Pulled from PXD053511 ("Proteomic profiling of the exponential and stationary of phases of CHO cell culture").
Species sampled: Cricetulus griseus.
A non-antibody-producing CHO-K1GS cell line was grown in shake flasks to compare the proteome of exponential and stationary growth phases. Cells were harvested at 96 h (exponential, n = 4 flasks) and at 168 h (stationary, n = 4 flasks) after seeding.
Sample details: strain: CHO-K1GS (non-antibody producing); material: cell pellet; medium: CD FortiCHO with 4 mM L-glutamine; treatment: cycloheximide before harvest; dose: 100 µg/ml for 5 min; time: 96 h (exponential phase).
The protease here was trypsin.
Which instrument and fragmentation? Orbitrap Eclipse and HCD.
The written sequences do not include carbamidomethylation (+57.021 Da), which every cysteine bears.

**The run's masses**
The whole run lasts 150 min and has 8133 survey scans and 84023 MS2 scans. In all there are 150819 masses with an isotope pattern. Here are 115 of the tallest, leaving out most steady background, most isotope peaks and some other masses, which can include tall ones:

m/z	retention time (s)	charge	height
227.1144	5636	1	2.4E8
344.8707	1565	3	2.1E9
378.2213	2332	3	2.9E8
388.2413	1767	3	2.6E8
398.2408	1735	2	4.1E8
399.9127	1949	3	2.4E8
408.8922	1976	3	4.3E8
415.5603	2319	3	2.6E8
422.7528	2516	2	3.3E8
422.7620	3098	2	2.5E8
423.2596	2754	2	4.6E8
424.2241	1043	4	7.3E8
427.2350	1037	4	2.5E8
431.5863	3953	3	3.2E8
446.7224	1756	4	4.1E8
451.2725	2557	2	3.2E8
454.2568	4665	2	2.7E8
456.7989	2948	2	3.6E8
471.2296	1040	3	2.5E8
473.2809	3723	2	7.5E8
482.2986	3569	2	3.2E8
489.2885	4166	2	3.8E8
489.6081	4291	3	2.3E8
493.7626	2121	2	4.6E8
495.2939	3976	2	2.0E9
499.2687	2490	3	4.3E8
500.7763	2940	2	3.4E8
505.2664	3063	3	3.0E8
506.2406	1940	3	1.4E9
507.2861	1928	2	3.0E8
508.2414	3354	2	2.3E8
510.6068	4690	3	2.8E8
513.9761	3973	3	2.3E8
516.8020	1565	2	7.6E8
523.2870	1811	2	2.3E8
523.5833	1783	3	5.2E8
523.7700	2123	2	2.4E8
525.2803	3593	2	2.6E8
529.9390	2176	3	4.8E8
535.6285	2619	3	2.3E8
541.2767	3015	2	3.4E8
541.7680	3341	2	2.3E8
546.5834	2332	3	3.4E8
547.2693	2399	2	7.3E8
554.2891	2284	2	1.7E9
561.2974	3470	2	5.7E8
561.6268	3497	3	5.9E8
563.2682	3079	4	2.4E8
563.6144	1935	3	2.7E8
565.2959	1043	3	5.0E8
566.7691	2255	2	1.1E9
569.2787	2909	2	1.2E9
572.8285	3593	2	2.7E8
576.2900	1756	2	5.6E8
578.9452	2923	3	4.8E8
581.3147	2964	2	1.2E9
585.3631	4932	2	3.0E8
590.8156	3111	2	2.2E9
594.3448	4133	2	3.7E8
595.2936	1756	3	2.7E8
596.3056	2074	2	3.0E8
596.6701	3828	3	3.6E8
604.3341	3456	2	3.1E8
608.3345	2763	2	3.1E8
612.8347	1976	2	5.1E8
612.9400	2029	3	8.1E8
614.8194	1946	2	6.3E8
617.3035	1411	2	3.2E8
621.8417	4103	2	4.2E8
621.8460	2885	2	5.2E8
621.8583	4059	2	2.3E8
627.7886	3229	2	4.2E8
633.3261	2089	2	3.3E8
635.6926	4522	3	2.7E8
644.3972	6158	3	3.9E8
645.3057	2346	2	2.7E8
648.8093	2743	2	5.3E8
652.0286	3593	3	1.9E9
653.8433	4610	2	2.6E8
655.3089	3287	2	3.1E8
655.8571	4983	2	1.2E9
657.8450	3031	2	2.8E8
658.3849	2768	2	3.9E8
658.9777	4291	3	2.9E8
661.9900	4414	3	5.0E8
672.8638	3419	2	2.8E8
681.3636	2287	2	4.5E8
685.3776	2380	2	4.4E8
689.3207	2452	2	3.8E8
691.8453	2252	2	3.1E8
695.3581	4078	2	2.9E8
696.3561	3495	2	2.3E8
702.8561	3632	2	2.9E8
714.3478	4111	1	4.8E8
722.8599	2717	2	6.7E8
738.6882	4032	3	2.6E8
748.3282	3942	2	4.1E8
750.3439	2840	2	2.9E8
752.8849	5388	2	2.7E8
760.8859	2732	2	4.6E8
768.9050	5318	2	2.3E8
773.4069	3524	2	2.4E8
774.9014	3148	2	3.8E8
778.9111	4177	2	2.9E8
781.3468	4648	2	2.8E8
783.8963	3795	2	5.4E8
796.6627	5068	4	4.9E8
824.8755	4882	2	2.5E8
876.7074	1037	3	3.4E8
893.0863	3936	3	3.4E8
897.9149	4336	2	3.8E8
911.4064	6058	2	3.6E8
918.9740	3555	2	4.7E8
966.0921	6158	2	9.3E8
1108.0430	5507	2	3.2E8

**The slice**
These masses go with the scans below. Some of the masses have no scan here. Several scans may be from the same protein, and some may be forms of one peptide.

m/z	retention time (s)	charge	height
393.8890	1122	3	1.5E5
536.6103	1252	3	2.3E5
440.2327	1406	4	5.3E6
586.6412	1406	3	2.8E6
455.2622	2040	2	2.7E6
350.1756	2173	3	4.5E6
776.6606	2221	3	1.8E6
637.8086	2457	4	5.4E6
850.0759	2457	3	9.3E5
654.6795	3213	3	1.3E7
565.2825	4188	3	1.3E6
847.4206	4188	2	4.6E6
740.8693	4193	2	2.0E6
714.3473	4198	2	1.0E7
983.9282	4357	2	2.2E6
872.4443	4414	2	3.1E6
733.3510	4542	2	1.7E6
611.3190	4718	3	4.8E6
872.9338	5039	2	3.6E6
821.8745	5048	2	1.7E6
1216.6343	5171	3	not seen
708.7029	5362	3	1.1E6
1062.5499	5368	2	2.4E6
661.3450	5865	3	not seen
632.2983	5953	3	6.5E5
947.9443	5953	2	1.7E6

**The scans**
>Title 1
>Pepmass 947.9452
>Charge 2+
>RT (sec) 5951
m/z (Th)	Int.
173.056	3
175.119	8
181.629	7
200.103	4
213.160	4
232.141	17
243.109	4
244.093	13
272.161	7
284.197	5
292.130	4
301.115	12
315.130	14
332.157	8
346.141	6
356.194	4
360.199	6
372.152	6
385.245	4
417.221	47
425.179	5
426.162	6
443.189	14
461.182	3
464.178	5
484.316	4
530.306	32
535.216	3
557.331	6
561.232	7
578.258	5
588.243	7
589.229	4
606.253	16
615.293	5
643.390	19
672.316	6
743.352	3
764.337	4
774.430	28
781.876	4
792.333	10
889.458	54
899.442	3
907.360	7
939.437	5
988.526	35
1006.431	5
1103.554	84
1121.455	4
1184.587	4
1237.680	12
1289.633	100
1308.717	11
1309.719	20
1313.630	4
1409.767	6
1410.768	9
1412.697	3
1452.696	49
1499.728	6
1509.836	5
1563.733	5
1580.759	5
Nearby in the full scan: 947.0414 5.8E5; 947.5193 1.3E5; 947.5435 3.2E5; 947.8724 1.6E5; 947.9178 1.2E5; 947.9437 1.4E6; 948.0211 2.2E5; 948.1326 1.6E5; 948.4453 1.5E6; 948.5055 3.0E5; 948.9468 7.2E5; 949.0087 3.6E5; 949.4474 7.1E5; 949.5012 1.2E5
First choice: AAGDQYWDVDMLLGQGR, almost certain
Protein: Gag polyprotein (gag, A0A7T1TE35)
Assignments: 175.119 y1 +R; 232.141 y2 +G; 360.199 y3 +Q; 417.221 y4 +G; 530.306 y5 +L; 643.390 y6 +L; 774.430 y7 +M; 889.458 y8 +D; 988.526 y9 +V; 1103.554 y10 +D; 1289.633 y11 +W; 1452.696 y12 +Y; 1580.759 y13 +Q; 200.103 b3 +AAG; 315.130 b4 +D; 443.189 b5 +Q; 606.253 b6 +Y; 792.333 b7 +W; 907.360 b8 +D; 1006.431 b9 +V; 1121.455 b10 +D; 1563.733 y13-17; 781.876 y13-18^2+; 425.179 b5-18; 426.162 b5-17; 588.243 b6-18; 589.229 b6-17; 578.258 a6; 764.337 a7; 939.437 parent-17^2+; 173.056 internal-GD; 243.109 internal-GQG; 244.093 internal-DQ; 284.197 internal-LLG; 292.130 internal-QY; 301.115 internal-GDQ; 346.141 internal-VDM; 356.194 internal-LGQG; 372.152 internal-AGDQ; 464.178 internal-GDQY

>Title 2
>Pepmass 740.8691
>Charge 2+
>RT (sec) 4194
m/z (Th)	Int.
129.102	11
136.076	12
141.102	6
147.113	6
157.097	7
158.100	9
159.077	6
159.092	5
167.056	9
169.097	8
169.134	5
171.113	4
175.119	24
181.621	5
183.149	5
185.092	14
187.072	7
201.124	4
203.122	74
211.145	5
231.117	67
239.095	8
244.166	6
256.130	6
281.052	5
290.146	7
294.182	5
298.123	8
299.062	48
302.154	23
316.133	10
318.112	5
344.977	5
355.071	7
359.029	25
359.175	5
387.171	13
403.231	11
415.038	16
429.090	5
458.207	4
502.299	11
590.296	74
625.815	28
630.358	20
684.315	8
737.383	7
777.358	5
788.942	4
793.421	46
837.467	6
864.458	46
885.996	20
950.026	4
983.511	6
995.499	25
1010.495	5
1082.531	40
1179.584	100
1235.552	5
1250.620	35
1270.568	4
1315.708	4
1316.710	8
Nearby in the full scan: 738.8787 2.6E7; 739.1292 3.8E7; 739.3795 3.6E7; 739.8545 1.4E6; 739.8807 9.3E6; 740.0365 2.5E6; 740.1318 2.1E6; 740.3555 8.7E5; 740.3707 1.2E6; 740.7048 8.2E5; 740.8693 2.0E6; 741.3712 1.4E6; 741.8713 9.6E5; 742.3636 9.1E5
First choice: MVAPSMAYQVIDR, almost certain
Protein: Acyl-CoA dehydrogenase family member 10 (Acad10, G3H290)
Assignments: 175.119 y1 +R; 290.146 y2 +D; 403.231 y3 +I; 502.299 y4 +V; 630.358 y5 +Q; 793.421 y6 +Y; 864.458 y7 +A; 995.499 y8 +M; 1082.531 y9 +S; 1179.584 y10 +P; 590.296 y10^2+; 1250.620 y11 +A; 625.815 y11^2+; 231.117 b2 +MV; 302.154 b3 +A; 203.122 a2; 141.102 internal-AP-28; 157.097 internal-PS-28; 169.097 internal-AP; 171.113 internal-VA; 185.092 internal-PS; 256.130 internal-APS; 298.123 internal-PSM-18; 316.133 internal-PSM; 387.171 internal-APSM; 136.076 Imm-Y

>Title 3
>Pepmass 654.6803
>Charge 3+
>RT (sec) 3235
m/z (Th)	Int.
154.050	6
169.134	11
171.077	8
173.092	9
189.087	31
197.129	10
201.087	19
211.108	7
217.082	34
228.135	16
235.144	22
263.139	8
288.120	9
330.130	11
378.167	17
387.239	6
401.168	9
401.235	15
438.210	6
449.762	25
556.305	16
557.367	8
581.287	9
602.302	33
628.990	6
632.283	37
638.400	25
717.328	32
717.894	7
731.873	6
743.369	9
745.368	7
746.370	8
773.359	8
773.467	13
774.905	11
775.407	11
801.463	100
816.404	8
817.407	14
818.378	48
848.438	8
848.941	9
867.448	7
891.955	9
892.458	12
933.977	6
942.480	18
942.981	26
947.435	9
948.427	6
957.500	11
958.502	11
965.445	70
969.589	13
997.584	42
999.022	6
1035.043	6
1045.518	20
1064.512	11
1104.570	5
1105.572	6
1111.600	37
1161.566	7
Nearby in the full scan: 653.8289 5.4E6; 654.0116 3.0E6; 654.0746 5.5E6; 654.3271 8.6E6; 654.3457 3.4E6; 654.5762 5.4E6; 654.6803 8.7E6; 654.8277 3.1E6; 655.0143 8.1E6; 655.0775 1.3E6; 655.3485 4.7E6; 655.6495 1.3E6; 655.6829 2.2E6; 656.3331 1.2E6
First choice: VTRPLAYPVFTDGNQQR, highly likely
Protein: Gag polyprotein (gag, A0A7T1TE35)
Assignments: 602.302 y5; 717.328 y6 +D; 818.378 y7 +T; 965.445 y8 +F; 1064.512 y9 +V; 1161.566 y10 +P; 581.287 y10^2+; 638.400 b6; 801.463 b7 +Y; 401.235 b7^2+; 449.762 b8^2+ +P; 997.584 b9 +V; 947.435 y8-18; 948.427 y8-17; 746.370 y13-17^2+; 773.467 a7; 969.589 a9; 169.134 internal-PV-28; 189.087 internal-TD-28; 197.129 internal-PV; 217.082 internal-TD

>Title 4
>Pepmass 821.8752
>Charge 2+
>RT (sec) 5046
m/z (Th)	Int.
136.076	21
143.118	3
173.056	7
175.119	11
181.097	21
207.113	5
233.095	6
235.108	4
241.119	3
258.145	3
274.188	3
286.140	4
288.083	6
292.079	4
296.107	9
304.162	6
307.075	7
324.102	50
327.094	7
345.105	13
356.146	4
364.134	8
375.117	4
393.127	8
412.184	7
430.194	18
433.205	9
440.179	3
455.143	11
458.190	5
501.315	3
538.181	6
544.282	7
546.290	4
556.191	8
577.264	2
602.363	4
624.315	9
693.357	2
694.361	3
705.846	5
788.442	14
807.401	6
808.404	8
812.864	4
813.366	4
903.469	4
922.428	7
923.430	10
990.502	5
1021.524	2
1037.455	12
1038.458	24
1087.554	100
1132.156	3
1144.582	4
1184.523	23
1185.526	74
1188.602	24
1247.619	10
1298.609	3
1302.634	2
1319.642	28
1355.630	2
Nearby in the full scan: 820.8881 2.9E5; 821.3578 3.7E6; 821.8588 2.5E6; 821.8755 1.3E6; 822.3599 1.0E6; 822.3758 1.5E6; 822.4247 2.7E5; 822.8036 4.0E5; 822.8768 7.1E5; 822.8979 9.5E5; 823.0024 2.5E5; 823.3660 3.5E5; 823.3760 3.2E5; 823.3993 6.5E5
First choice: YCMTPSDWTNLVR, almost certain
Protein: Gag polyprotein (gag, A0A7T1TE35)
Assignments: 175.119 y1 +R; 274.188 y2 +V; 501.315 y4 +NL; 602.363 y5 +T; 788.442 y6 +W; 903.469 y7 +D; 990.502 y8 +S; 1087.554 y9 +P; 544.282 y9^2+; 1188.602 y10 +T; 1319.642 y11 +M; 324.102 b2 +YC; 455.143 b3 +M; 556.191 b4 +T; 538.181 b4-18; 296.107 a2; 812.864 parent-18^2+; 813.366 parent-17^2+; 233.095 internal-MT; 286.140 internal-TPS; 292.079 internal-CM; 375.117 internal-CMT-18; 393.127 internal-CMT; 136.076 Imm-Y
Likely also present: GDDGIFDDNFIEER, charge 2, m/z 821.36; its peaks: 173.056 b2; 288.083 b3; 304.162 y2; 345.105 b4; 433.205 y3; 458.190 b5; 546.290 y4; 693.357 y5; 807.401 y6; 922.428 y7; 1037.455 y8; 1184.523 y9

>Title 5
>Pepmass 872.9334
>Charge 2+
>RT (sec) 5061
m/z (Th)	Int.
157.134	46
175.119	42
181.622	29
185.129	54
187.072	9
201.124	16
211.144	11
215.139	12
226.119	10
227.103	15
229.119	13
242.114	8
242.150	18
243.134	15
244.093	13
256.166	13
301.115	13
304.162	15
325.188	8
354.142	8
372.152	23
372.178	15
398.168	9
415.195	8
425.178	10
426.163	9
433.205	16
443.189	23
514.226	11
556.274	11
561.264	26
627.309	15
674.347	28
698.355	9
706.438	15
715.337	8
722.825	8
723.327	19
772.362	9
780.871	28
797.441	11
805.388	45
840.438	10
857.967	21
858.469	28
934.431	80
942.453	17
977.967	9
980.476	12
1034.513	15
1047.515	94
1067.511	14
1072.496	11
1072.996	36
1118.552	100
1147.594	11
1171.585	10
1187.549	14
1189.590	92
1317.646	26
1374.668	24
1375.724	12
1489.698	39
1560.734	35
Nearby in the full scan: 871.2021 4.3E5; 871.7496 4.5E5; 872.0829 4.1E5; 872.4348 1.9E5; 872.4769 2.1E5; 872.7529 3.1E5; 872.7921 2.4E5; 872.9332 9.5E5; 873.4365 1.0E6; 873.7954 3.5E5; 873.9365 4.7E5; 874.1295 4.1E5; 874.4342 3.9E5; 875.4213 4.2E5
First choice: AIAN(deam)GQAALEMLQEER, almost certain
Protein: Gag polyprotein (gag, A0A7T1TE35)
Assignments: 175.119 y1 +R; 304.162 y2 +E; 433.205 y3 +E; 561.264 y4 +Q; 674.347 y5 +L; 805.388 y6 +M; 934.431 y7 +E; 1047.515 y8 +L; 1118.552 y9 +A; 1189.590 y10 +A; 1317.646 y11 +Q; 1374.668 y12 +G; 1489.698 y13 +N(deam); 1560.734 y14 +A; 780.871 y14^2+; 185.129 b2 +AI; 256.166 b3 +A; 556.274 b6 +N(deam)GQ; 627.309 b7 +A; 415.195 y3-18; 1171.585 y10-18; 772.362 y14-17^2+; 157.134 a2; 187.072 internal-AN(deam); 215.139 internal-LE-28; 242.150 internal-LQ; 243.134 internal-LE; 244.093 internal-AN(deam)G; 301.115 internal-N(deam)GQ; 372.152 internal-AN(deam)GQ

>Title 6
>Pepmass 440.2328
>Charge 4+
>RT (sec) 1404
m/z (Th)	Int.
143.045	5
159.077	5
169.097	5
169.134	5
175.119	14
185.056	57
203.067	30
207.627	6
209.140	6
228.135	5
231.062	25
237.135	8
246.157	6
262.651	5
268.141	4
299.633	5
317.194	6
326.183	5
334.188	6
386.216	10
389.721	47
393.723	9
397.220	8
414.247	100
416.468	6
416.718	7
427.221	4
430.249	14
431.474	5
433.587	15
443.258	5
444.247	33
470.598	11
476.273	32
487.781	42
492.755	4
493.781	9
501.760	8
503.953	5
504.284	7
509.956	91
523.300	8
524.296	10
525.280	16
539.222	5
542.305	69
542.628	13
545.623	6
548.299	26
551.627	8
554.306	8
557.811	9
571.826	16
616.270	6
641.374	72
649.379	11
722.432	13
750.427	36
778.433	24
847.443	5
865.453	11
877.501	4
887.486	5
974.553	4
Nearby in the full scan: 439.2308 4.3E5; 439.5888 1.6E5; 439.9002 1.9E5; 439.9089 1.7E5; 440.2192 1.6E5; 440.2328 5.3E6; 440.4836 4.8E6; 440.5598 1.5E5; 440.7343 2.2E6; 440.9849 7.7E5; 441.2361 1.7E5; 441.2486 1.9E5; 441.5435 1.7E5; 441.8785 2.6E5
First choice: DDTQRPAPVHVQPAAR, almost certain
Protein: Protein AHNAK2 isoform X2 (Ahnak2, A0A9J7FZR3)
Assignments: 175.119 y1 +R; 246.157 y2 +A; 317.194 y3 +A; 414.247 y4 +P; 207.627 y4^2+; 542.305 y5 +Q; 641.374 y6 +V; 778.433 y7 +H; 389.721 y7^2+; 877.501 y8 +V; 974.553 y9 +P; 487.781 y9^2+; 523.300 y10^2+ +A; 571.826 y11^2+ +P; 433.587 y12^3+ +R; 476.273 y13^3+ +Q; 509.956 y14^3+ +T; 548.299 y15^3+ +D; 231.062 b2 +DD; 616.270 b5 +TQR; 397.220 y4-17; 525.280 y5-17; 299.633 b5-18^2+; 203.067 a2; 169.097 internal-PA; 209.140 internal-VH-28; 228.135 internal-VQ; 237.135 internal-VH; 334.188 internal-PVH; 386.216 internal-TQR

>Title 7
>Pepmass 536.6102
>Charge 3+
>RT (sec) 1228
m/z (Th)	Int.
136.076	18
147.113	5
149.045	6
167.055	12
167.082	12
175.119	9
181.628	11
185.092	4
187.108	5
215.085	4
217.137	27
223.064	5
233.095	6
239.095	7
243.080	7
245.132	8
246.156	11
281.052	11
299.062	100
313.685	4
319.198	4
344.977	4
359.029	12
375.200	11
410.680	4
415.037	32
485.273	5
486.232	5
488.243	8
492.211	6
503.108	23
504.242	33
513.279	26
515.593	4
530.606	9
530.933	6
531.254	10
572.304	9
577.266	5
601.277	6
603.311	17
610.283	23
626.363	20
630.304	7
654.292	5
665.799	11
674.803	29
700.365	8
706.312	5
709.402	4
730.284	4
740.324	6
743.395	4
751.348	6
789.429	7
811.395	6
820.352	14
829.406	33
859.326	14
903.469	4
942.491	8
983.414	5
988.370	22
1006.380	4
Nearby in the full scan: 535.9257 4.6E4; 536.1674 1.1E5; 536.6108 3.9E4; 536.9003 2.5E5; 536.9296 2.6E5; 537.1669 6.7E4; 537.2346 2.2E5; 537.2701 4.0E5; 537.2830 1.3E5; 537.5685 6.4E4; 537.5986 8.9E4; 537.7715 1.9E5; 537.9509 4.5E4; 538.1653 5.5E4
First choice: QGHRPIAPPPYCSK, about even
Protein: Gag polyprotein (gag, A0A7T1TE35), if the peptide is right
Assignments: 147.113 y1 +K; 654.292 y5; 751.348 y6 +P; 743.395 b7-17; 530.606 parent-18^3+; 530.933 parent-17^3+; 136.076 Imm-Y
Likely also present: M(ox)KETAENYLGHTAK, charge 3, m/z 536.93; its peaks: 319.198 y3; 513.279 y5; 577.266 b5; 626.363 y6; 706.312 b6; 789.429 y7; 820.352 b7; 903.469 y8; 983.414 b8

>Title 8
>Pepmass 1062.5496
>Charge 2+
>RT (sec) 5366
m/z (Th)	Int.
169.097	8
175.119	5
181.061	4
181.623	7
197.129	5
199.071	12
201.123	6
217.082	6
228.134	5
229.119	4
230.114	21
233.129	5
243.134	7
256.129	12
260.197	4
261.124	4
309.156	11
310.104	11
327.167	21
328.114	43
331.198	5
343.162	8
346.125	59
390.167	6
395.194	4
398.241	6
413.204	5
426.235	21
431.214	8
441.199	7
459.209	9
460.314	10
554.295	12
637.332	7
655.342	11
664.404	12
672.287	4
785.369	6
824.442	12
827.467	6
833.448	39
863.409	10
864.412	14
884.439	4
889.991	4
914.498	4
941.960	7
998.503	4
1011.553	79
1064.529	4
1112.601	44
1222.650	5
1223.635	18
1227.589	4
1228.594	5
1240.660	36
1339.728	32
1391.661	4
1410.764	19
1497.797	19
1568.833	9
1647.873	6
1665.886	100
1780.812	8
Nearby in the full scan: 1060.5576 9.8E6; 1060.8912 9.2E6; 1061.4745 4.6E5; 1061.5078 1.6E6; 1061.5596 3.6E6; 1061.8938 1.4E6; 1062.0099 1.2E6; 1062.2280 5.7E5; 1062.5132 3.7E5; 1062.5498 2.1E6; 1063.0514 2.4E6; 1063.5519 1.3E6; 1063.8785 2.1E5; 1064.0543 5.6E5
First choice: ESEIPASAVQTPSYGFSLLK, almost certain
Protein: Protein AHNAK2 isoform X2 (Ahnak2, A0A9J7FZR3)
Assignments: 260.197 y2 +LK; 460.314 y4 +SL; 664.404 y6 +GF; 827.467 y7 +Y; 914.498 y8 +S; 1011.553 y9 +P; 1112.601 y10 +T; 1240.660 y11 +Q; 1339.728 y12 +V; 1410.764 y13 +A; 1497.797 y14 +S; 1568.833 y15 +A; 1665.886 y16 +P; 833.448 y16^2+; 889.991 y17^2+ +I; 217.082 b2 +ES; 346.125 b3 +E; 459.209 b4 +I; 785.369 b8; 884.439 b9 +V; 1222.650 y11-18; 1223.635 y11-17; 1647.873 y16-18; 824.442 y16-18^2+; 199.071 b2-18; 328.114 b3-18; 441.199 b4-18; 431.214 a4; 169.097 internal-PA; 201.123 internal-SL; 228.134 internal-VQ; 230.114 internal-QT; 243.134 internal-EI; 256.129 internal-PAS; 309.156 internal-QTP-18; 327.167 internal-QTP; 426.235 internal-VQTP; 554.295 internal-PASAVQ

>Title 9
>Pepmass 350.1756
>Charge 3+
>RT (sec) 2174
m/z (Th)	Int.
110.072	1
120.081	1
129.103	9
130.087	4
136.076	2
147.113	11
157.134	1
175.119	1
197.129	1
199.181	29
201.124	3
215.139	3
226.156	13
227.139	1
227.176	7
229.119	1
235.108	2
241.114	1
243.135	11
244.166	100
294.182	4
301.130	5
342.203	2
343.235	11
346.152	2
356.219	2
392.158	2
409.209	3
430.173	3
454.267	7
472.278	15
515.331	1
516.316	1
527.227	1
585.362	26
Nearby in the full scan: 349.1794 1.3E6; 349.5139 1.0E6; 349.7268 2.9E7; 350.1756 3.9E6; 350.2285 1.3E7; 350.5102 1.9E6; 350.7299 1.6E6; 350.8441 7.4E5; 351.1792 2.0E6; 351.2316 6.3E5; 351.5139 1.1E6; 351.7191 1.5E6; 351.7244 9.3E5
First choice: YHEPIDFK, more likely than not; or YHEPLDFK, less likely
These differ only by I and L, which have the same mass.
Protein: Gag polyprotein (gag, A0A7T1TE35)
Assignments, taking the likeliest candidate: 147.113 y1 +K; 294.182 y2 +F; 409.209 y3 +D; 301.130 b2 +YH; 430.173 b3 +E; 527.227 b4 +P; 129.103 y1-18; 130.087 y1-17; 110.072 Imm-H; 120.081 Imm-F; 136.076 Imm-Y

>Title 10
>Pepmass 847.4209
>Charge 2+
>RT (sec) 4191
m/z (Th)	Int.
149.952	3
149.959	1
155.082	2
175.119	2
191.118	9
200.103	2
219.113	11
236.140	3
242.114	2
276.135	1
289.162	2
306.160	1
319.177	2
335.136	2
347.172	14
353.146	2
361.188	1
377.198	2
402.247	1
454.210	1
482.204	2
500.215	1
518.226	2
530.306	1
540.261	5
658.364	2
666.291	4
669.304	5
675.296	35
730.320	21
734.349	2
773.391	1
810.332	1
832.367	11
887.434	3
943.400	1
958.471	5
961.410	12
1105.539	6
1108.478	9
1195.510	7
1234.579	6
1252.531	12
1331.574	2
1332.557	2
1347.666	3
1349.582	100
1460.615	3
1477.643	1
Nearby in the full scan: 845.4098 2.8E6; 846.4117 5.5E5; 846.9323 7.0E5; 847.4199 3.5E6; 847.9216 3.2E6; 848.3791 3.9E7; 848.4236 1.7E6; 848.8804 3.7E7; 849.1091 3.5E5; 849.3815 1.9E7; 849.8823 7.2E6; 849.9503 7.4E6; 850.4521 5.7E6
First choice: AFQIEFANDQGAINR, almost certain
Protein: Gag polyprotein (gag, A0A7T1TE35)
Assignments: 175.119 y1 +R; 289.162 y2 +N; 402.247 y3 +I; 530.306 y5 +GA; 658.364 y6 +Q; 773.391 y7 +D; 887.434 y8 +N; 958.471 y9 +A; 1105.539 y10 +F; 1234.579 y11 +E; 1347.666 y12 +I; 219.113 b2 +AF; 347.172 b3 +Q; 191.118 a2; 319.177 a3
Likely also present: FAQPGSFEYEYAMR, charge 2, m/z 848.38; its peaks: 306.160 y2; 377.198 y3; 540.261 y4; 669.304 y5; 832.367 y6; 961.410 y7; 1108.478 y8; 1195.510 y9; 1252.531 y10; 1349.582 y11; 1477.643 y12

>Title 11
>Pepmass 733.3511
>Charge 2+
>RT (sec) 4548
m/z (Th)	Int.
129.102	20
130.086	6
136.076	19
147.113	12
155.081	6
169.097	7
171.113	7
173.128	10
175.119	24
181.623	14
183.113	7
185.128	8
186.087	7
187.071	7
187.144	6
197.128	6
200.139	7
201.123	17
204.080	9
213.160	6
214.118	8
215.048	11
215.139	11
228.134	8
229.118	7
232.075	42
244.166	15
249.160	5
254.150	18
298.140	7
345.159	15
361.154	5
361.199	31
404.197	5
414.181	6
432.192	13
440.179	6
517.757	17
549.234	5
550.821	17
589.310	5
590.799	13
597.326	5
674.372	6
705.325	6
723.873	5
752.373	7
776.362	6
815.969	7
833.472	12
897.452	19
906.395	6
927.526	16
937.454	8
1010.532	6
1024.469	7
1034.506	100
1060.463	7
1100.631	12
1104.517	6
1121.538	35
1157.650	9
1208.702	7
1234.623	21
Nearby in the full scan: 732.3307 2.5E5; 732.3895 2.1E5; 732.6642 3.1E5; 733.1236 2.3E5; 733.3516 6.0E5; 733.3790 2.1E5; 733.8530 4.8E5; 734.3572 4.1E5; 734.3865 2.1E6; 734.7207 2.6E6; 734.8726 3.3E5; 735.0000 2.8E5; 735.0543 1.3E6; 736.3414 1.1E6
First choice: ACLSPGQYLDWR, almost certain
Protein: Gag polyprotein (gag, A0A7T1TE35)
Assignments: 175.119 y1 +R; 361.199 y2 +W; 589.310 y4 +LD; 752.373 y5 +Y; 937.454 y7 +GQ; 1034.506 y8 +P; 517.757 y8^2+; 1121.538 y9 +S; 1234.623 y10 +L; 232.075 b2 +AC; 345.159 b3 +L; 432.192 b4 +S; 1104.517 y9-17; 414.181 b4-18; 204.080 a2; 404.197 a4; 155.081 internal-PG; 173.128 internal-LS-28; 183.113 internal-LS-18; 186.087 internal-GQ; 201.123 internal-LS; 229.118 internal-LD; 361.154 internal-CLS; 136.076 Imm-Y

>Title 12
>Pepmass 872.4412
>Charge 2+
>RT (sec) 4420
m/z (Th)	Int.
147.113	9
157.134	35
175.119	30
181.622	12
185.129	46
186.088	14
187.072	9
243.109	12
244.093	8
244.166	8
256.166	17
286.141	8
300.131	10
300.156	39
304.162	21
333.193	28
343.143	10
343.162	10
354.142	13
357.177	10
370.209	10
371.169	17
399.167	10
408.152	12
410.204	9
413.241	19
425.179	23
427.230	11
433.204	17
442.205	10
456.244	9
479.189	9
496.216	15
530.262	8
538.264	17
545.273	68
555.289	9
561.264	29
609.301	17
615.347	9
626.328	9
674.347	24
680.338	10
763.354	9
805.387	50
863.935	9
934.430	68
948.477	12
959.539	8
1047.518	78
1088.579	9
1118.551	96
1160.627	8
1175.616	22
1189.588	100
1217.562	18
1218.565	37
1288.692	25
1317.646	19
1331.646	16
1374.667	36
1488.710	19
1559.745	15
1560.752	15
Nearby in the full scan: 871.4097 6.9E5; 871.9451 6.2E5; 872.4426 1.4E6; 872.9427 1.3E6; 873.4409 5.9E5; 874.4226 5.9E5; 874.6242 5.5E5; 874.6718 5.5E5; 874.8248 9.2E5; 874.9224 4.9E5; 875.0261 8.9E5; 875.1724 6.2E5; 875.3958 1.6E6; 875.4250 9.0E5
Relative to scan 5, this peptide measures about 0.98 Da lighter. Recurring here: scan 5's y5, y6, y7, y8, y9, y10, y11 and y12. Shifted by that mass: that scan's b6 to 555.289, b7 to 626.328, y13 to 1488.710, y14 to 1559.745.
First choice: AIANGQAALEMLQEER, almost certain
Protein: Gag polyprotein (gag, A0A7T1TE35)
Assignments: 175.119 y1 +R; 304.162 y2 +E; 433.204 y3 +E; 561.264 y4 +Q; 674.347 y5 +L; 805.387 y6 +M; 934.430 y7 +E; 1047.518 y8 +L; 1118.551 y9 +A; 1189.588 y10 +A; 1317.646 y11 +Q; 1374.667 y12 +G; 1488.710 y13 +N; 1559.745 y14 +A; 185.129 b2 +AI; 256.166 b3 +A; 370.209 b4 +N; 427.230 b5 +G; 555.289 b6 +Q; 626.328 b7 +A; 410.204 b5-17; 538.264 b6-17; 609.301 b7-17; 680.338 b8-17; 157.134 a2; 186.088 internal-AN; 243.109 internal-ANG; 300.131 internal-NGQ; 371.169 internal-ANGQ; 1560.752 y14 M+1
Likely also present: GEILIGGQNVTMGYYK, charge 2, m/z 871.95; its peaks: 147.113 y1; 187.072 b2; 300.156 b3; 413.241 b4; 530.262 y4; 1217.562 y11

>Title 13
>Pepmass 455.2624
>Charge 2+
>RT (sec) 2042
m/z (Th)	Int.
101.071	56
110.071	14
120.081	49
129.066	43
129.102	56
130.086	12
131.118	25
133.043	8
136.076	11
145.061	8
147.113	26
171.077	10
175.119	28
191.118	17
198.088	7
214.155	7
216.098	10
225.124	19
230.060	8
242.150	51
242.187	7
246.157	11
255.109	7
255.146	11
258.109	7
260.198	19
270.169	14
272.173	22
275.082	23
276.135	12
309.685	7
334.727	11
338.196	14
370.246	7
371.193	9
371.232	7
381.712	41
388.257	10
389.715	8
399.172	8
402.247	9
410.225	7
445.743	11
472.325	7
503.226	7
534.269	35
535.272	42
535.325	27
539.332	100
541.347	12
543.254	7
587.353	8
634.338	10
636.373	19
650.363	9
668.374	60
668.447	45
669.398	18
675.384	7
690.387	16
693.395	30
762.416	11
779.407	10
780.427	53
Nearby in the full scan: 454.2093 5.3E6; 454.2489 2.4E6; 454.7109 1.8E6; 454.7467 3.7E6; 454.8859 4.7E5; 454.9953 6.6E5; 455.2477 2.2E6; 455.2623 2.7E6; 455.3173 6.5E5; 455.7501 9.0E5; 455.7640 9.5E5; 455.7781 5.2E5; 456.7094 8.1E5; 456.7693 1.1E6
First choice: LQEPAVPR, almost certain
Protein: Acyl-CoA dehydrogenase family member 10 (Acad10, G3H290)
Assignments: 175.119 y1 +R; 272.173 y2 +P; 539.332 y5 +PAV; 270.169 y5^2+; 668.374 y6 +E; 242.150 b2 +LQ; 371.193 b3 +E; 255.146 y2-17; 650.363 y6-18; 779.407 y7-17; 389.715 y7-18^2+; 225.124 b2-17; 214.155 a2; 101.071 Imm-Q
Likely also present: GASGTFQLK, charge 2, m/z 454.75; its peaks: 129.066 b2; 147.113 y1; 216.098 b3; 260.198 y2; 388.257 y3; 535.325 y4; 636.373 y5; 693.395 y6; 780.427 y7

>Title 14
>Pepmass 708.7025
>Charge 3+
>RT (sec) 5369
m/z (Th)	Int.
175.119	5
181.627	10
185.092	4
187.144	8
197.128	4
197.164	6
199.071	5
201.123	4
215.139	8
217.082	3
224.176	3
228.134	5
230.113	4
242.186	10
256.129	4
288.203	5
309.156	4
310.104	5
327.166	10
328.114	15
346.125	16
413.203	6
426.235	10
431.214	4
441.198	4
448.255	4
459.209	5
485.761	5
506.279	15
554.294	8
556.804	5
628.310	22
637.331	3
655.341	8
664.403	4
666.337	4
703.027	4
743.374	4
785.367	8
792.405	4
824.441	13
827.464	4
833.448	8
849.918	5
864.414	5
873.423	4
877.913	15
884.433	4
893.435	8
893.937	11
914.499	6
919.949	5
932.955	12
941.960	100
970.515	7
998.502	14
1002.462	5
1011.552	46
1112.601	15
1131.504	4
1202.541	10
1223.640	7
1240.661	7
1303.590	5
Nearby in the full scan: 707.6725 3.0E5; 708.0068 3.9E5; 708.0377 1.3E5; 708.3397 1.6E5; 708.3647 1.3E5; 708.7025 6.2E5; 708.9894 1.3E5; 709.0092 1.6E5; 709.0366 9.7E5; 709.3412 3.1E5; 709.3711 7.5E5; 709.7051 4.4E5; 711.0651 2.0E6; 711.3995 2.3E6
The same neutral mass as scan 8, at another charge and at about the same time. Shared peaks include that scan's b9, y6, y7, y8, y9, y10, y11 and y16^2+.
First choice: ESEIPASAVQTPSYGFSLLK, almost certain
Protein: Protein AHNAK2 isoform X2 (Ahnak2, A0A9J7FZR3)
Assignments: 187.144 y3^2+ +LLK; 664.403 y6 +GFS; 827.464 y7 +Y; 914.499 y8 +S; 1011.552 y9 +P; 506.279 y9^2+; 1112.601 y10 +T; 556.804 y10^2+; 1240.661 y11 +Q; 833.448 y16^2+; 217.082 b2 +ES; 346.125 b3 +E; 459.209 b4 +I; 785.367 b8; 884.433 b9 +V; 242.186 y2-18; 1223.640 y11-17; 824.441 y16-18^2+; 199.071 b2-18; 328.114 b3-18; 441.198 b4-18; 431.214 a4; 703.027 parent-17^3+; 230.113 internal-ASA; 256.129 internal-PAS; 309.156 internal-QTP-18; 327.166 internal-QTP; 426.235 internal-VQTP; 554.294 internal-PASAVQ

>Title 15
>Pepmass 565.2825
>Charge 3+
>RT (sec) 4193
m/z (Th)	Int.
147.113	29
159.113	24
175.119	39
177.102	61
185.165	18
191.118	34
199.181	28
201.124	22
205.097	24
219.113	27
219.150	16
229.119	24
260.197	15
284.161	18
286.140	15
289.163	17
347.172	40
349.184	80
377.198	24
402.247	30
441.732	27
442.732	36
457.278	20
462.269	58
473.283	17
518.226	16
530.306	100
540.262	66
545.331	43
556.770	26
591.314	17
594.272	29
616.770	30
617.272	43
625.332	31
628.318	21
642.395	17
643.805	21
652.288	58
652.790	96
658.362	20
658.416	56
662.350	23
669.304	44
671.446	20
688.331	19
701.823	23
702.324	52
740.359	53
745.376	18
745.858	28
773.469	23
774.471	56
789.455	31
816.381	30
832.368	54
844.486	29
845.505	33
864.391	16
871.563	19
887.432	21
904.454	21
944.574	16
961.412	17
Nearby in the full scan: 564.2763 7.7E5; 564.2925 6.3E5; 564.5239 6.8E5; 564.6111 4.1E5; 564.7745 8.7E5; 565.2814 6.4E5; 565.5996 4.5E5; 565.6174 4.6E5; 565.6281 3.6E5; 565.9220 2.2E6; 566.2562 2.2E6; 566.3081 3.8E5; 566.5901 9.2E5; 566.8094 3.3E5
Same neutral mass as scan 10, at another charge and at about the same time. Shared peaks include that scan's b2, b3, y1, y2, y3, y5, y6 and y8.
First choice: AFQIEFANDQGAINR, almost certain
Protein: Gag polyprotein (gag, A0A7T1TE35)
Assignments: 175.119 y1 +R; 289.163 y2 +N; 402.247 y3 +I; 473.283 y4 +A; 530.306 y5 +G; 658.362 y6 +Q; 887.432 y8 +ND; 219.113 b2 +AF; 347.172 b3 +Q; 191.118 a2
Likely also present: FAQPGSFEYEYAMR, charge 3, m/z 565.92; its peaks: 377.198 y3; 540.262 y4; 669.304 y5; 832.368 y6; 864.391 b8; 961.412 y7

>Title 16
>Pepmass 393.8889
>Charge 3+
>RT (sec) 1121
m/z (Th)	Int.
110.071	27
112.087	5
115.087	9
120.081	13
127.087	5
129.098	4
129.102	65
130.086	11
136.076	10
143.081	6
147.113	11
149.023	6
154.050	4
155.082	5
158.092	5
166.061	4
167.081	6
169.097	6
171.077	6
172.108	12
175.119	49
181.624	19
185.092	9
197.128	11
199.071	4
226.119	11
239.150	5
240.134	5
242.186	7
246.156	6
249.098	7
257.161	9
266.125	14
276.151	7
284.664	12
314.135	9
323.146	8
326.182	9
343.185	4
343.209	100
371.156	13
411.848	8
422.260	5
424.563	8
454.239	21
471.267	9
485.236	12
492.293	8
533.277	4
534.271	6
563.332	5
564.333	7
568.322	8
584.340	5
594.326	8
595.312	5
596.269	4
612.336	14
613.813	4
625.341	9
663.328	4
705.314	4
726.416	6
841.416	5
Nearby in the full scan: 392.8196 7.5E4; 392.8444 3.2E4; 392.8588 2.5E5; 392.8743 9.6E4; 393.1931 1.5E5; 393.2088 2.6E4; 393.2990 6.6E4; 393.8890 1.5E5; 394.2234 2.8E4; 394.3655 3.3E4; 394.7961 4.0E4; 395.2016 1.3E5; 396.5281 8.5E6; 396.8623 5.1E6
First choice: KLPSEGPQPAR, almost certain
Protein: Flavin reductase (NADPH) (Blvrb, A0A8C2MZH1)
Assignments: 175.119 y1 +R; 246.156 y2 +A; 343.209 y3 +P; 172.108 y3^2+; 471.267 y4 +Q; 568.322 y5 +P; 284.664 y5^2+; 625.341 y6 +G; 841.416 y8 +SE; 242.186 b2 +KL; 612.336 b6; 158.092 y1-17; 326.182 y3-17; 454.239 y4-17; 276.151 y5-17^2+; 594.326 b6-18; 595.312 b6-17; 584.340 a6; 127.087 internal-GP-28; 155.082 internal-GP; 167.081 internal-PS-18; 169.097 internal-PA; 185.092 internal-PS; 226.119 internal-PQ; 314.135 internal-PSE; 371.156 internal-PSEG; 596.269 internal-PSEGPQ; 112.087 Imm-R-17

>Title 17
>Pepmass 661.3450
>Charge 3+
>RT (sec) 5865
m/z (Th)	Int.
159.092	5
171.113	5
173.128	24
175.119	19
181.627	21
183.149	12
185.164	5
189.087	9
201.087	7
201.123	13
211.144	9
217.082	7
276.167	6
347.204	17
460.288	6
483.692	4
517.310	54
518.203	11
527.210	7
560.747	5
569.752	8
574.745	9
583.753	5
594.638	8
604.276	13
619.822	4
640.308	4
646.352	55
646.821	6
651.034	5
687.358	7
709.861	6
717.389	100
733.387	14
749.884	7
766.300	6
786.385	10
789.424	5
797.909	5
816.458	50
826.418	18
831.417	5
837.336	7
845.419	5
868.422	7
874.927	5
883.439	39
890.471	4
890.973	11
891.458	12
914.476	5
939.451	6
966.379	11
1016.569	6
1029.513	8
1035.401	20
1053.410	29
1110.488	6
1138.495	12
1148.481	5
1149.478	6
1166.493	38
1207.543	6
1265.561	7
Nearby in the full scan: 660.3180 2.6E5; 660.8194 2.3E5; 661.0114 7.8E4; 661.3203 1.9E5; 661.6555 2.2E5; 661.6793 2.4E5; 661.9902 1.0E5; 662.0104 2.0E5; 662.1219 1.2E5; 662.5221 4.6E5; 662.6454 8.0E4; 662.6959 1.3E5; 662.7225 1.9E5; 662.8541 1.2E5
First choice: TVPLWENIDVQDFIHR, highly likely
Protein: Cadherin-9 isoform X1 (Cdh9, A0A9J7GUP2)
Assignments: 175.119 y1 +R; 687.358 y5; 914.476 y7 +VQ; 1029.513 y8 +D; 786.385 y12^2+; 891.458 y14^2+ +PL; 594.638 y14^3+; 201.123 b2 +TV; 619.822 y10-18^2+; 173.128 a2; 159.092 Imm-W

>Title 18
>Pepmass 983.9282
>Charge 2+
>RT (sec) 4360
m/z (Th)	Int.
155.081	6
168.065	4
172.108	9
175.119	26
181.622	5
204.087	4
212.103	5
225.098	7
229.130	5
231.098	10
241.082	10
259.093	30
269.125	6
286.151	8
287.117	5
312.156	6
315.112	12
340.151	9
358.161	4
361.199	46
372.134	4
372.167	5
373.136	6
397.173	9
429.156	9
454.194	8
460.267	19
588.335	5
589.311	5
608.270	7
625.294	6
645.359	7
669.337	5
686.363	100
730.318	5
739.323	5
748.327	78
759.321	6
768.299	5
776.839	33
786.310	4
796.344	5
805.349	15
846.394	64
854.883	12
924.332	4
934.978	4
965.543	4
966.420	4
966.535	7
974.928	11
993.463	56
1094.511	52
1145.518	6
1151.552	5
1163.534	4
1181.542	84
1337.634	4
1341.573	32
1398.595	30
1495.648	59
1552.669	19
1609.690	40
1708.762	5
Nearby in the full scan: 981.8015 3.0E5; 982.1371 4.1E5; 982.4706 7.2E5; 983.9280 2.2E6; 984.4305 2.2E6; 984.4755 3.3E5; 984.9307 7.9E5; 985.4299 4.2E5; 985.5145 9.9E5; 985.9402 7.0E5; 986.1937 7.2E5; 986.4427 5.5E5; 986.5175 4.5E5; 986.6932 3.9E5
First choice: EEVGGPGCSTFCPEVWR, almost certain
Protein: Gag polyprotein (gag, A0A7T1TE35)
Assignments: 175.119 y1 +R; 361.199 y2 +W; 460.267 y3 +V; 589.311 y4 +E; 686.363 y5 +P; 846.394 y6 +C; 993.463 y7 +F; 1094.511 y8 +T; 1181.542 y9 +S; 1341.573 y10 +C; 1398.595 y11 +G; 1495.648 y12 +P; 748.327 y12^2+; 1552.669 y13 +G; 776.839 y13^2+; 1609.690 y14 +G; 805.349 y14^2+; 1708.762 y15 +V; 854.883 y15^2+; 259.093 b2 +EE; 358.161 b3 +V; 786.310 b8; 669.337 y5-17; 1163.534 y9-18; 739.323 y12-18^2+; 796.344 y14-18^2+; 241.082 b2-18; 340.151 b3-18; 397.173 b4-18; 454.194 b5-18; 608.270 b7-18; 768.299 b8-18; 231.098 a2; 974.928 parent-18^2+; 155.081 internal-GP; 212.103 internal-GGP; 269.125 internal-GGPG; 315.112 internal-PGC; 372.134 internal-GPGC

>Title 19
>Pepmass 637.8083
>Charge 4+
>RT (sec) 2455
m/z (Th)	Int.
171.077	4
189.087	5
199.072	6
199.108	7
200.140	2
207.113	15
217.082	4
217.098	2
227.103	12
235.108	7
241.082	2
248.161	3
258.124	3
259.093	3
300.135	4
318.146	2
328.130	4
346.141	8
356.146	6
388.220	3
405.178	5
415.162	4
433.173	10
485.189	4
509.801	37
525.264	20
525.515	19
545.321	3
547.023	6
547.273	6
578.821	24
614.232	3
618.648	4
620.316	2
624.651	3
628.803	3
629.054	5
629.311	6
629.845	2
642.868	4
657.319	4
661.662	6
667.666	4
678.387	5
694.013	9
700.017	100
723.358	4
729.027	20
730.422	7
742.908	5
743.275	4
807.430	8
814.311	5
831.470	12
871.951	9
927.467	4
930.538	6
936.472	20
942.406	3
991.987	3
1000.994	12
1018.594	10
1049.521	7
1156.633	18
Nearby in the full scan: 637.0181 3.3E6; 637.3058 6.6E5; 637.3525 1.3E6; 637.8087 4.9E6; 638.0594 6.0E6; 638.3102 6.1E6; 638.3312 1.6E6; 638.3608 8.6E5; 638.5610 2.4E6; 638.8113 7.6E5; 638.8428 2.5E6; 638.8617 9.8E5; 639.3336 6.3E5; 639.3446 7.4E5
First choice: ESFSPEEEEEAKPEVTSVRPGSK, almost certain
Protein: Protein AHNAK2 isoform X2 (Ahnak2, A0A9J7FZR3)
Assignments: 388.220 y4; 730.422 y7 +SVR; 831.470 y8 +T; 930.538 y9 +V; 1156.633 y11 +PE; 578.821 y11^2+; 642.868 y12^2+ +K; 678.387 y13^2+ +A; 742.908 y14^2+ +E; 807.430 y15^2+ +E; 871.951 y16^2+ +E; 936.472 y17^2+ +E; 624.651 y17^3+; 1000.994 y18^2+ +E; 667.666 y18^3+; 1049.521 y19^2+ +P; 700.017 y19^3+; 729.027 y20^3+ +S; 547.023 y20^4+; 217.082 b2 +ES; 927.467 y17-18^2+; 991.987 y18-18^2+; 199.072 b2-18; 346.141 b3-18; 433.173 b4-18; 189.087 a2; 199.108 internal-PE-28; 200.140 internal-AK; 207.113 internal-SF-28; 217.098 internal-SF-18; 227.103 internal-PE; 235.108 internal-SF; 241.082 internal-EE-18; 259.093 internal-EE; 356.146 internal-PEE; 485.189 internal-PEEE; 614.232 internal-PEEEE; 743.275 internal-PEEEEE; 547.273 y20^4+ M+1

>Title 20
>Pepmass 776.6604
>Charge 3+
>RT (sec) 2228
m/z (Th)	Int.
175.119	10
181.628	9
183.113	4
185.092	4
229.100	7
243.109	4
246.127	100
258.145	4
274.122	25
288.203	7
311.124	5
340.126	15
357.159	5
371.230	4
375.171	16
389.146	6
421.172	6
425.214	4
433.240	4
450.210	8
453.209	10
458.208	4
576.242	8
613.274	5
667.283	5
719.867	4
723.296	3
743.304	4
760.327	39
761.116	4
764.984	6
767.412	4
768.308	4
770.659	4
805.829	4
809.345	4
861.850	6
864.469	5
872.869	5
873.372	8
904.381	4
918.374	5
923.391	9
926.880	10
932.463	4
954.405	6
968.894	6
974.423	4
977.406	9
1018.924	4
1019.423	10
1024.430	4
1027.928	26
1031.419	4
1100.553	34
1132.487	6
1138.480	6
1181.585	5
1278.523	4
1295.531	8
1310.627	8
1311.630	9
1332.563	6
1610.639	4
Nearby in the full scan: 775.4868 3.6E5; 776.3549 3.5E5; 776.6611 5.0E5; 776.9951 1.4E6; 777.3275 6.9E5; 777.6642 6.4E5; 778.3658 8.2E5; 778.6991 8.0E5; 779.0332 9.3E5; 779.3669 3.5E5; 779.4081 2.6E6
First choice: CLTTNQYDGHNTYPSHQYE, almost certain
Protein: Flavin reductase (NADPH) (Blvrb, A0A8C2MZH1)
Assignments: 311.124 y2 +YE; 576.242 y4 +HQ; 760.327 y6 +PS; 923.391 y7 +Y; 1024.430 y8 +T; 1138.480 y9 +N; 1332.563 y11 +GH; 1610.639 y13 +YD; 805.829 y13^2+; 926.880 y15^2+ +NQ; 977.406 y16^2+ +T; 1027.928 y17^2+ +T; 274.122 b2 +CL; 375.171 b3 +T; 421.172 y3-18; 743.304 y6-17; 918.374 y15-17^2+; 968.894 y16-17^2+; 1018.924 y17-18^2+; 1019.423 y17-17^2+; 357.159 b3-18; 458.208 b4-18; 246.127 a2; 770.659 parent-18^3+; 185.092 internal-PS; 243.109 internal-NQ; 450.210 internal-PSHQ; 613.274 internal-PSHQY

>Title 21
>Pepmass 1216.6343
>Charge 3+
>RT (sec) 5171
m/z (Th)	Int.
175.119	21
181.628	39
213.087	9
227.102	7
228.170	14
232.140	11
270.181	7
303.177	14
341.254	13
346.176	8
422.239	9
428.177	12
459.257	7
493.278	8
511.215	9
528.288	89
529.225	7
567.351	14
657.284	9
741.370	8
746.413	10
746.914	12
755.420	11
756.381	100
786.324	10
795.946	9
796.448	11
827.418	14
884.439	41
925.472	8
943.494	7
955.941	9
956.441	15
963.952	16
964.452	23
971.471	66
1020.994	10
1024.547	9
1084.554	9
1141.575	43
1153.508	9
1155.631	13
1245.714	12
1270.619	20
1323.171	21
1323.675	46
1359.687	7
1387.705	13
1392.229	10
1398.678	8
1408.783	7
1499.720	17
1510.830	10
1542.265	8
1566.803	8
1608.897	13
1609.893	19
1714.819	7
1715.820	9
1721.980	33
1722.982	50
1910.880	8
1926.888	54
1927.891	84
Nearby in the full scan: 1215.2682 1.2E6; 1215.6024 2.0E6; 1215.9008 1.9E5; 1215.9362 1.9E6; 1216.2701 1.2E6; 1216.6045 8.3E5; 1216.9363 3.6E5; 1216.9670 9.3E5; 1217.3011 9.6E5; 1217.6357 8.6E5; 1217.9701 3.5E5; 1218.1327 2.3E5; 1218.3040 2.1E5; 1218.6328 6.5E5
First choice: VKIPEPPVQASVYTVIPDSQTQEGLSGAPMPGAAGR, almost certain
Protein: Protein AHNAK2 isoform X2 (Ahnak2, A0A9J7FZR3)
Assignments: 175.119 y1 +R; 232.140 y2 +G; 303.177 y3 +A; 528.288 y6 +PGA; 756.381 y8 +PM; 827.418 y9 +A; 884.439 y10 +G; 971.471 y11 +S; 1084.554 y12 +L; 1141.575 y13 +G; 1270.619 y14 +E; 1398.678 y15 +Q; 1499.720 y16 +T; 1714.819 y18 +SQ; 1926.888 y20 +PD; 963.952 y20^2+; 228.170 b2 +VK; 341.254 b3 +I; 567.351 b5 +PE; 1245.714 b12; 1408.783 b13 +Y; 755.420 b14^2+ +T; 1608.897 b15 +V; 1721.980 b16 +I; 746.413 b14-18^2+; 795.946 b15-18^2+; 213.087 internal-PD; 227.102 internal-PE; 422.239 internal-PPVQ; 428.177 internal-PDSQ; 493.278 internal-PPVQA; 529.225 internal-PDSQT; 657.284 internal-PDSQTQ; 746.914 b14-18^2+ M+1; 796.448 b15-18^2+ M+1; 964.452 y20^2+ M+1; 1609.893 b15 M+1; 1715.820 y18 M+1; 1722.982 b16 M+1; 1927.891 y20 M+1

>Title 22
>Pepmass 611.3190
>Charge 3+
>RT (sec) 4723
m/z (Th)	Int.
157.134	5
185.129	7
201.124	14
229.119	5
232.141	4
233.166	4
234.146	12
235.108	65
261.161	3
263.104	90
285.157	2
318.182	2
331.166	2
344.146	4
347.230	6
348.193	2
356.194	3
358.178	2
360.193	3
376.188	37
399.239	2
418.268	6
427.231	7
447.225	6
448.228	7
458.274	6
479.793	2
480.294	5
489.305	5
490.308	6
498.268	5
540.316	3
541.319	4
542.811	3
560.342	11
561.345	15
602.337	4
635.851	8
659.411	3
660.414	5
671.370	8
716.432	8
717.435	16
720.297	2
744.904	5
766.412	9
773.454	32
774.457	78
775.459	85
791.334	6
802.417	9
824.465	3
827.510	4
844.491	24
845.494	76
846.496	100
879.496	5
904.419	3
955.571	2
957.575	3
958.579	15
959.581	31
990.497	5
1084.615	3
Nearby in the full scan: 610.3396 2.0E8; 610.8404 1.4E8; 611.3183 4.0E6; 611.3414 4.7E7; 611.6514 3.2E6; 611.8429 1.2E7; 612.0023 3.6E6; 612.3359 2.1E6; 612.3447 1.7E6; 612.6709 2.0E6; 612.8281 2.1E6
First choice: DLDFAWEQGALKPSVR, highly likely
Protein: Gag polyprotein (gag, A0A7T1TE35)
Assignments: 458.274 y4; 827.510 y8; 955.571 y9 +Q; 1084.615 y10 +E; 542.811 y10^2+; 635.851 y11^2+ +W; 671.370 y12^2+ +A; 744.904 y13^2+ +F; 802.417 y14^2+ +D; 229.119 b2 +DL; 344.146 b3 +D; 201.124 a2

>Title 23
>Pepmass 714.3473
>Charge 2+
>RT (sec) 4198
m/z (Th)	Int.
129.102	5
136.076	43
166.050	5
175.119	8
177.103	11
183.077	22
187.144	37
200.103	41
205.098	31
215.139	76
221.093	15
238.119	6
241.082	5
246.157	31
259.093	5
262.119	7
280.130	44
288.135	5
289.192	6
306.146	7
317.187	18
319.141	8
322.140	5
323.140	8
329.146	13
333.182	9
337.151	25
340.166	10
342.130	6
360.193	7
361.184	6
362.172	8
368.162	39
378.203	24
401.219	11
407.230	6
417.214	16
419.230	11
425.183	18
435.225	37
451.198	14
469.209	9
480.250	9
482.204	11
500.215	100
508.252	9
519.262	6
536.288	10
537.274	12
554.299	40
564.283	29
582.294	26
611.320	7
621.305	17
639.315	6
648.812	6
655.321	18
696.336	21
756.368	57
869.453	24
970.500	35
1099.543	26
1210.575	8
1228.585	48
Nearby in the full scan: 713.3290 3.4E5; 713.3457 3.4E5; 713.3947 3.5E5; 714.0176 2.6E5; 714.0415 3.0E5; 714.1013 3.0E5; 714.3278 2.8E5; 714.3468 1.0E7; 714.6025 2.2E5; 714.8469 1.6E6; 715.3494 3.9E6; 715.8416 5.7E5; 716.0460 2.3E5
First choice: AQEETITFFDAR, almost certain
Protein: Protein AHNAK2 isoform X2 (Ahnak2, A0A9J7FZR3)
Assignments: 175.119 y1 +R; 246.157 y2 +A; 361.184 y3 +D; 508.252 y4 +F; 655.321 y5 +F; 756.368 y6 +T; 869.453 y7 +I; 970.500 y8 +T; 1099.543 y9 +E; 1228.585 y10 +E; 200.103 b2 +AQ; 329.146 b3 +E; 1210.575 y10-18; 183.077 b2-17

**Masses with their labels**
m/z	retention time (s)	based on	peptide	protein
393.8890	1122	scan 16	KLPSEGPQPAR	Blvrb
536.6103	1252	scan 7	QGHRPIAPPPYCSK (uncertain)	gag, if the peptide is right
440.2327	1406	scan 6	DDTQRPAPVHVQPAAR	Ahnak2
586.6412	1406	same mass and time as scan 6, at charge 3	DDTQRPAPVHVQPAAR	Ahnak2
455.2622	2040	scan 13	LQEPAVPR	Acad10
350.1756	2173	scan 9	YHEPIDFK (I or L uncertain)	gag
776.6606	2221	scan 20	CLTTNQYDGHNTYPSHQYE	Blvrb
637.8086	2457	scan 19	ESFSPEEEEEAKPEVTSVRPGSK	Ahnak2
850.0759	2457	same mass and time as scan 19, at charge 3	ESFSPEEEEEAKPEVTSVRPGSK	Ahnak2
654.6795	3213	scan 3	VTRPLAYPVFTDGNQQR	gag
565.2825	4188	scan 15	AFQIEFANDQGAINR	gag
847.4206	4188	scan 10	AFQIEFANDQGAINR	gag
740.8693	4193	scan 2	MVAPSMAYQVIDR	Acad10
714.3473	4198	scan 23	AQEETITFFDAR	Ahnak2
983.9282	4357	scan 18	EEVGGPGCSTFCPEVWR	gag
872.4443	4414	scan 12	AIANGQAALEMLQEER	gag
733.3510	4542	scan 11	ACLSPGQYLDWR	gag
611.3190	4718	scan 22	DLDFAWEQGALKPSVR	gag
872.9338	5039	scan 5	AIAN(deam)GQAALEMLQEER	gag
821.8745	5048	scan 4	YCMTPSDWTNLVR	gag
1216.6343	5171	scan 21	VKIPEPPVQASVYTVIPDSQTQEGLSGAPMPGAAGR	Ahnak2
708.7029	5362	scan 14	ESEIPASAVQTPSYGFSLLK	Ahnak2
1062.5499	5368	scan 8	ESEIPASAVQTPSYGFSLLK	Ahnak2
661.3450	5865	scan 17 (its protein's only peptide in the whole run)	TVPLWENIDVQDFIHR	Cdh9 (rests on one peptide)
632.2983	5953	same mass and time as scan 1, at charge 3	AAGDQYWDVDMLLGQGR	gag
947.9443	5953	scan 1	AAGDQYWDVDMLLGQGR	gag

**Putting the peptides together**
- Scans 1, 3, 4, 5, 9, 10, 11, 12, 15, 18 and 22: 9 peptides of Gag polyprotein (gag, A0A7T1TE35). These scans cover residues 60-75, 94-109, 205-221, 229-253 and 282-338 of its 596 residues. Scan 7 may belong here too.
- Scans 2 and 13: 2 peptides of Acyl-CoA dehydrogenase family member 10 (Acad10, G3H290). These scans cover residues 998-1010 and 1061-1068 of its 1069 residues.
- Scans 6, 8, 14, 19, 21 and 23: 5 peptides of Protein AHNAK2 isoform X2 (Ahnak2, A0A9J7FZR3). These scans cover residues 5943-5998, 6099-6114 and 6158-6192 of its 6223 residues.
- Scans 16 and 20: 2 peptides of Flavin reductase (NADPH) (Blvrb, A0A8C2MZH1). These scans cover residues 39-49 and 188-206 of its 206 residues.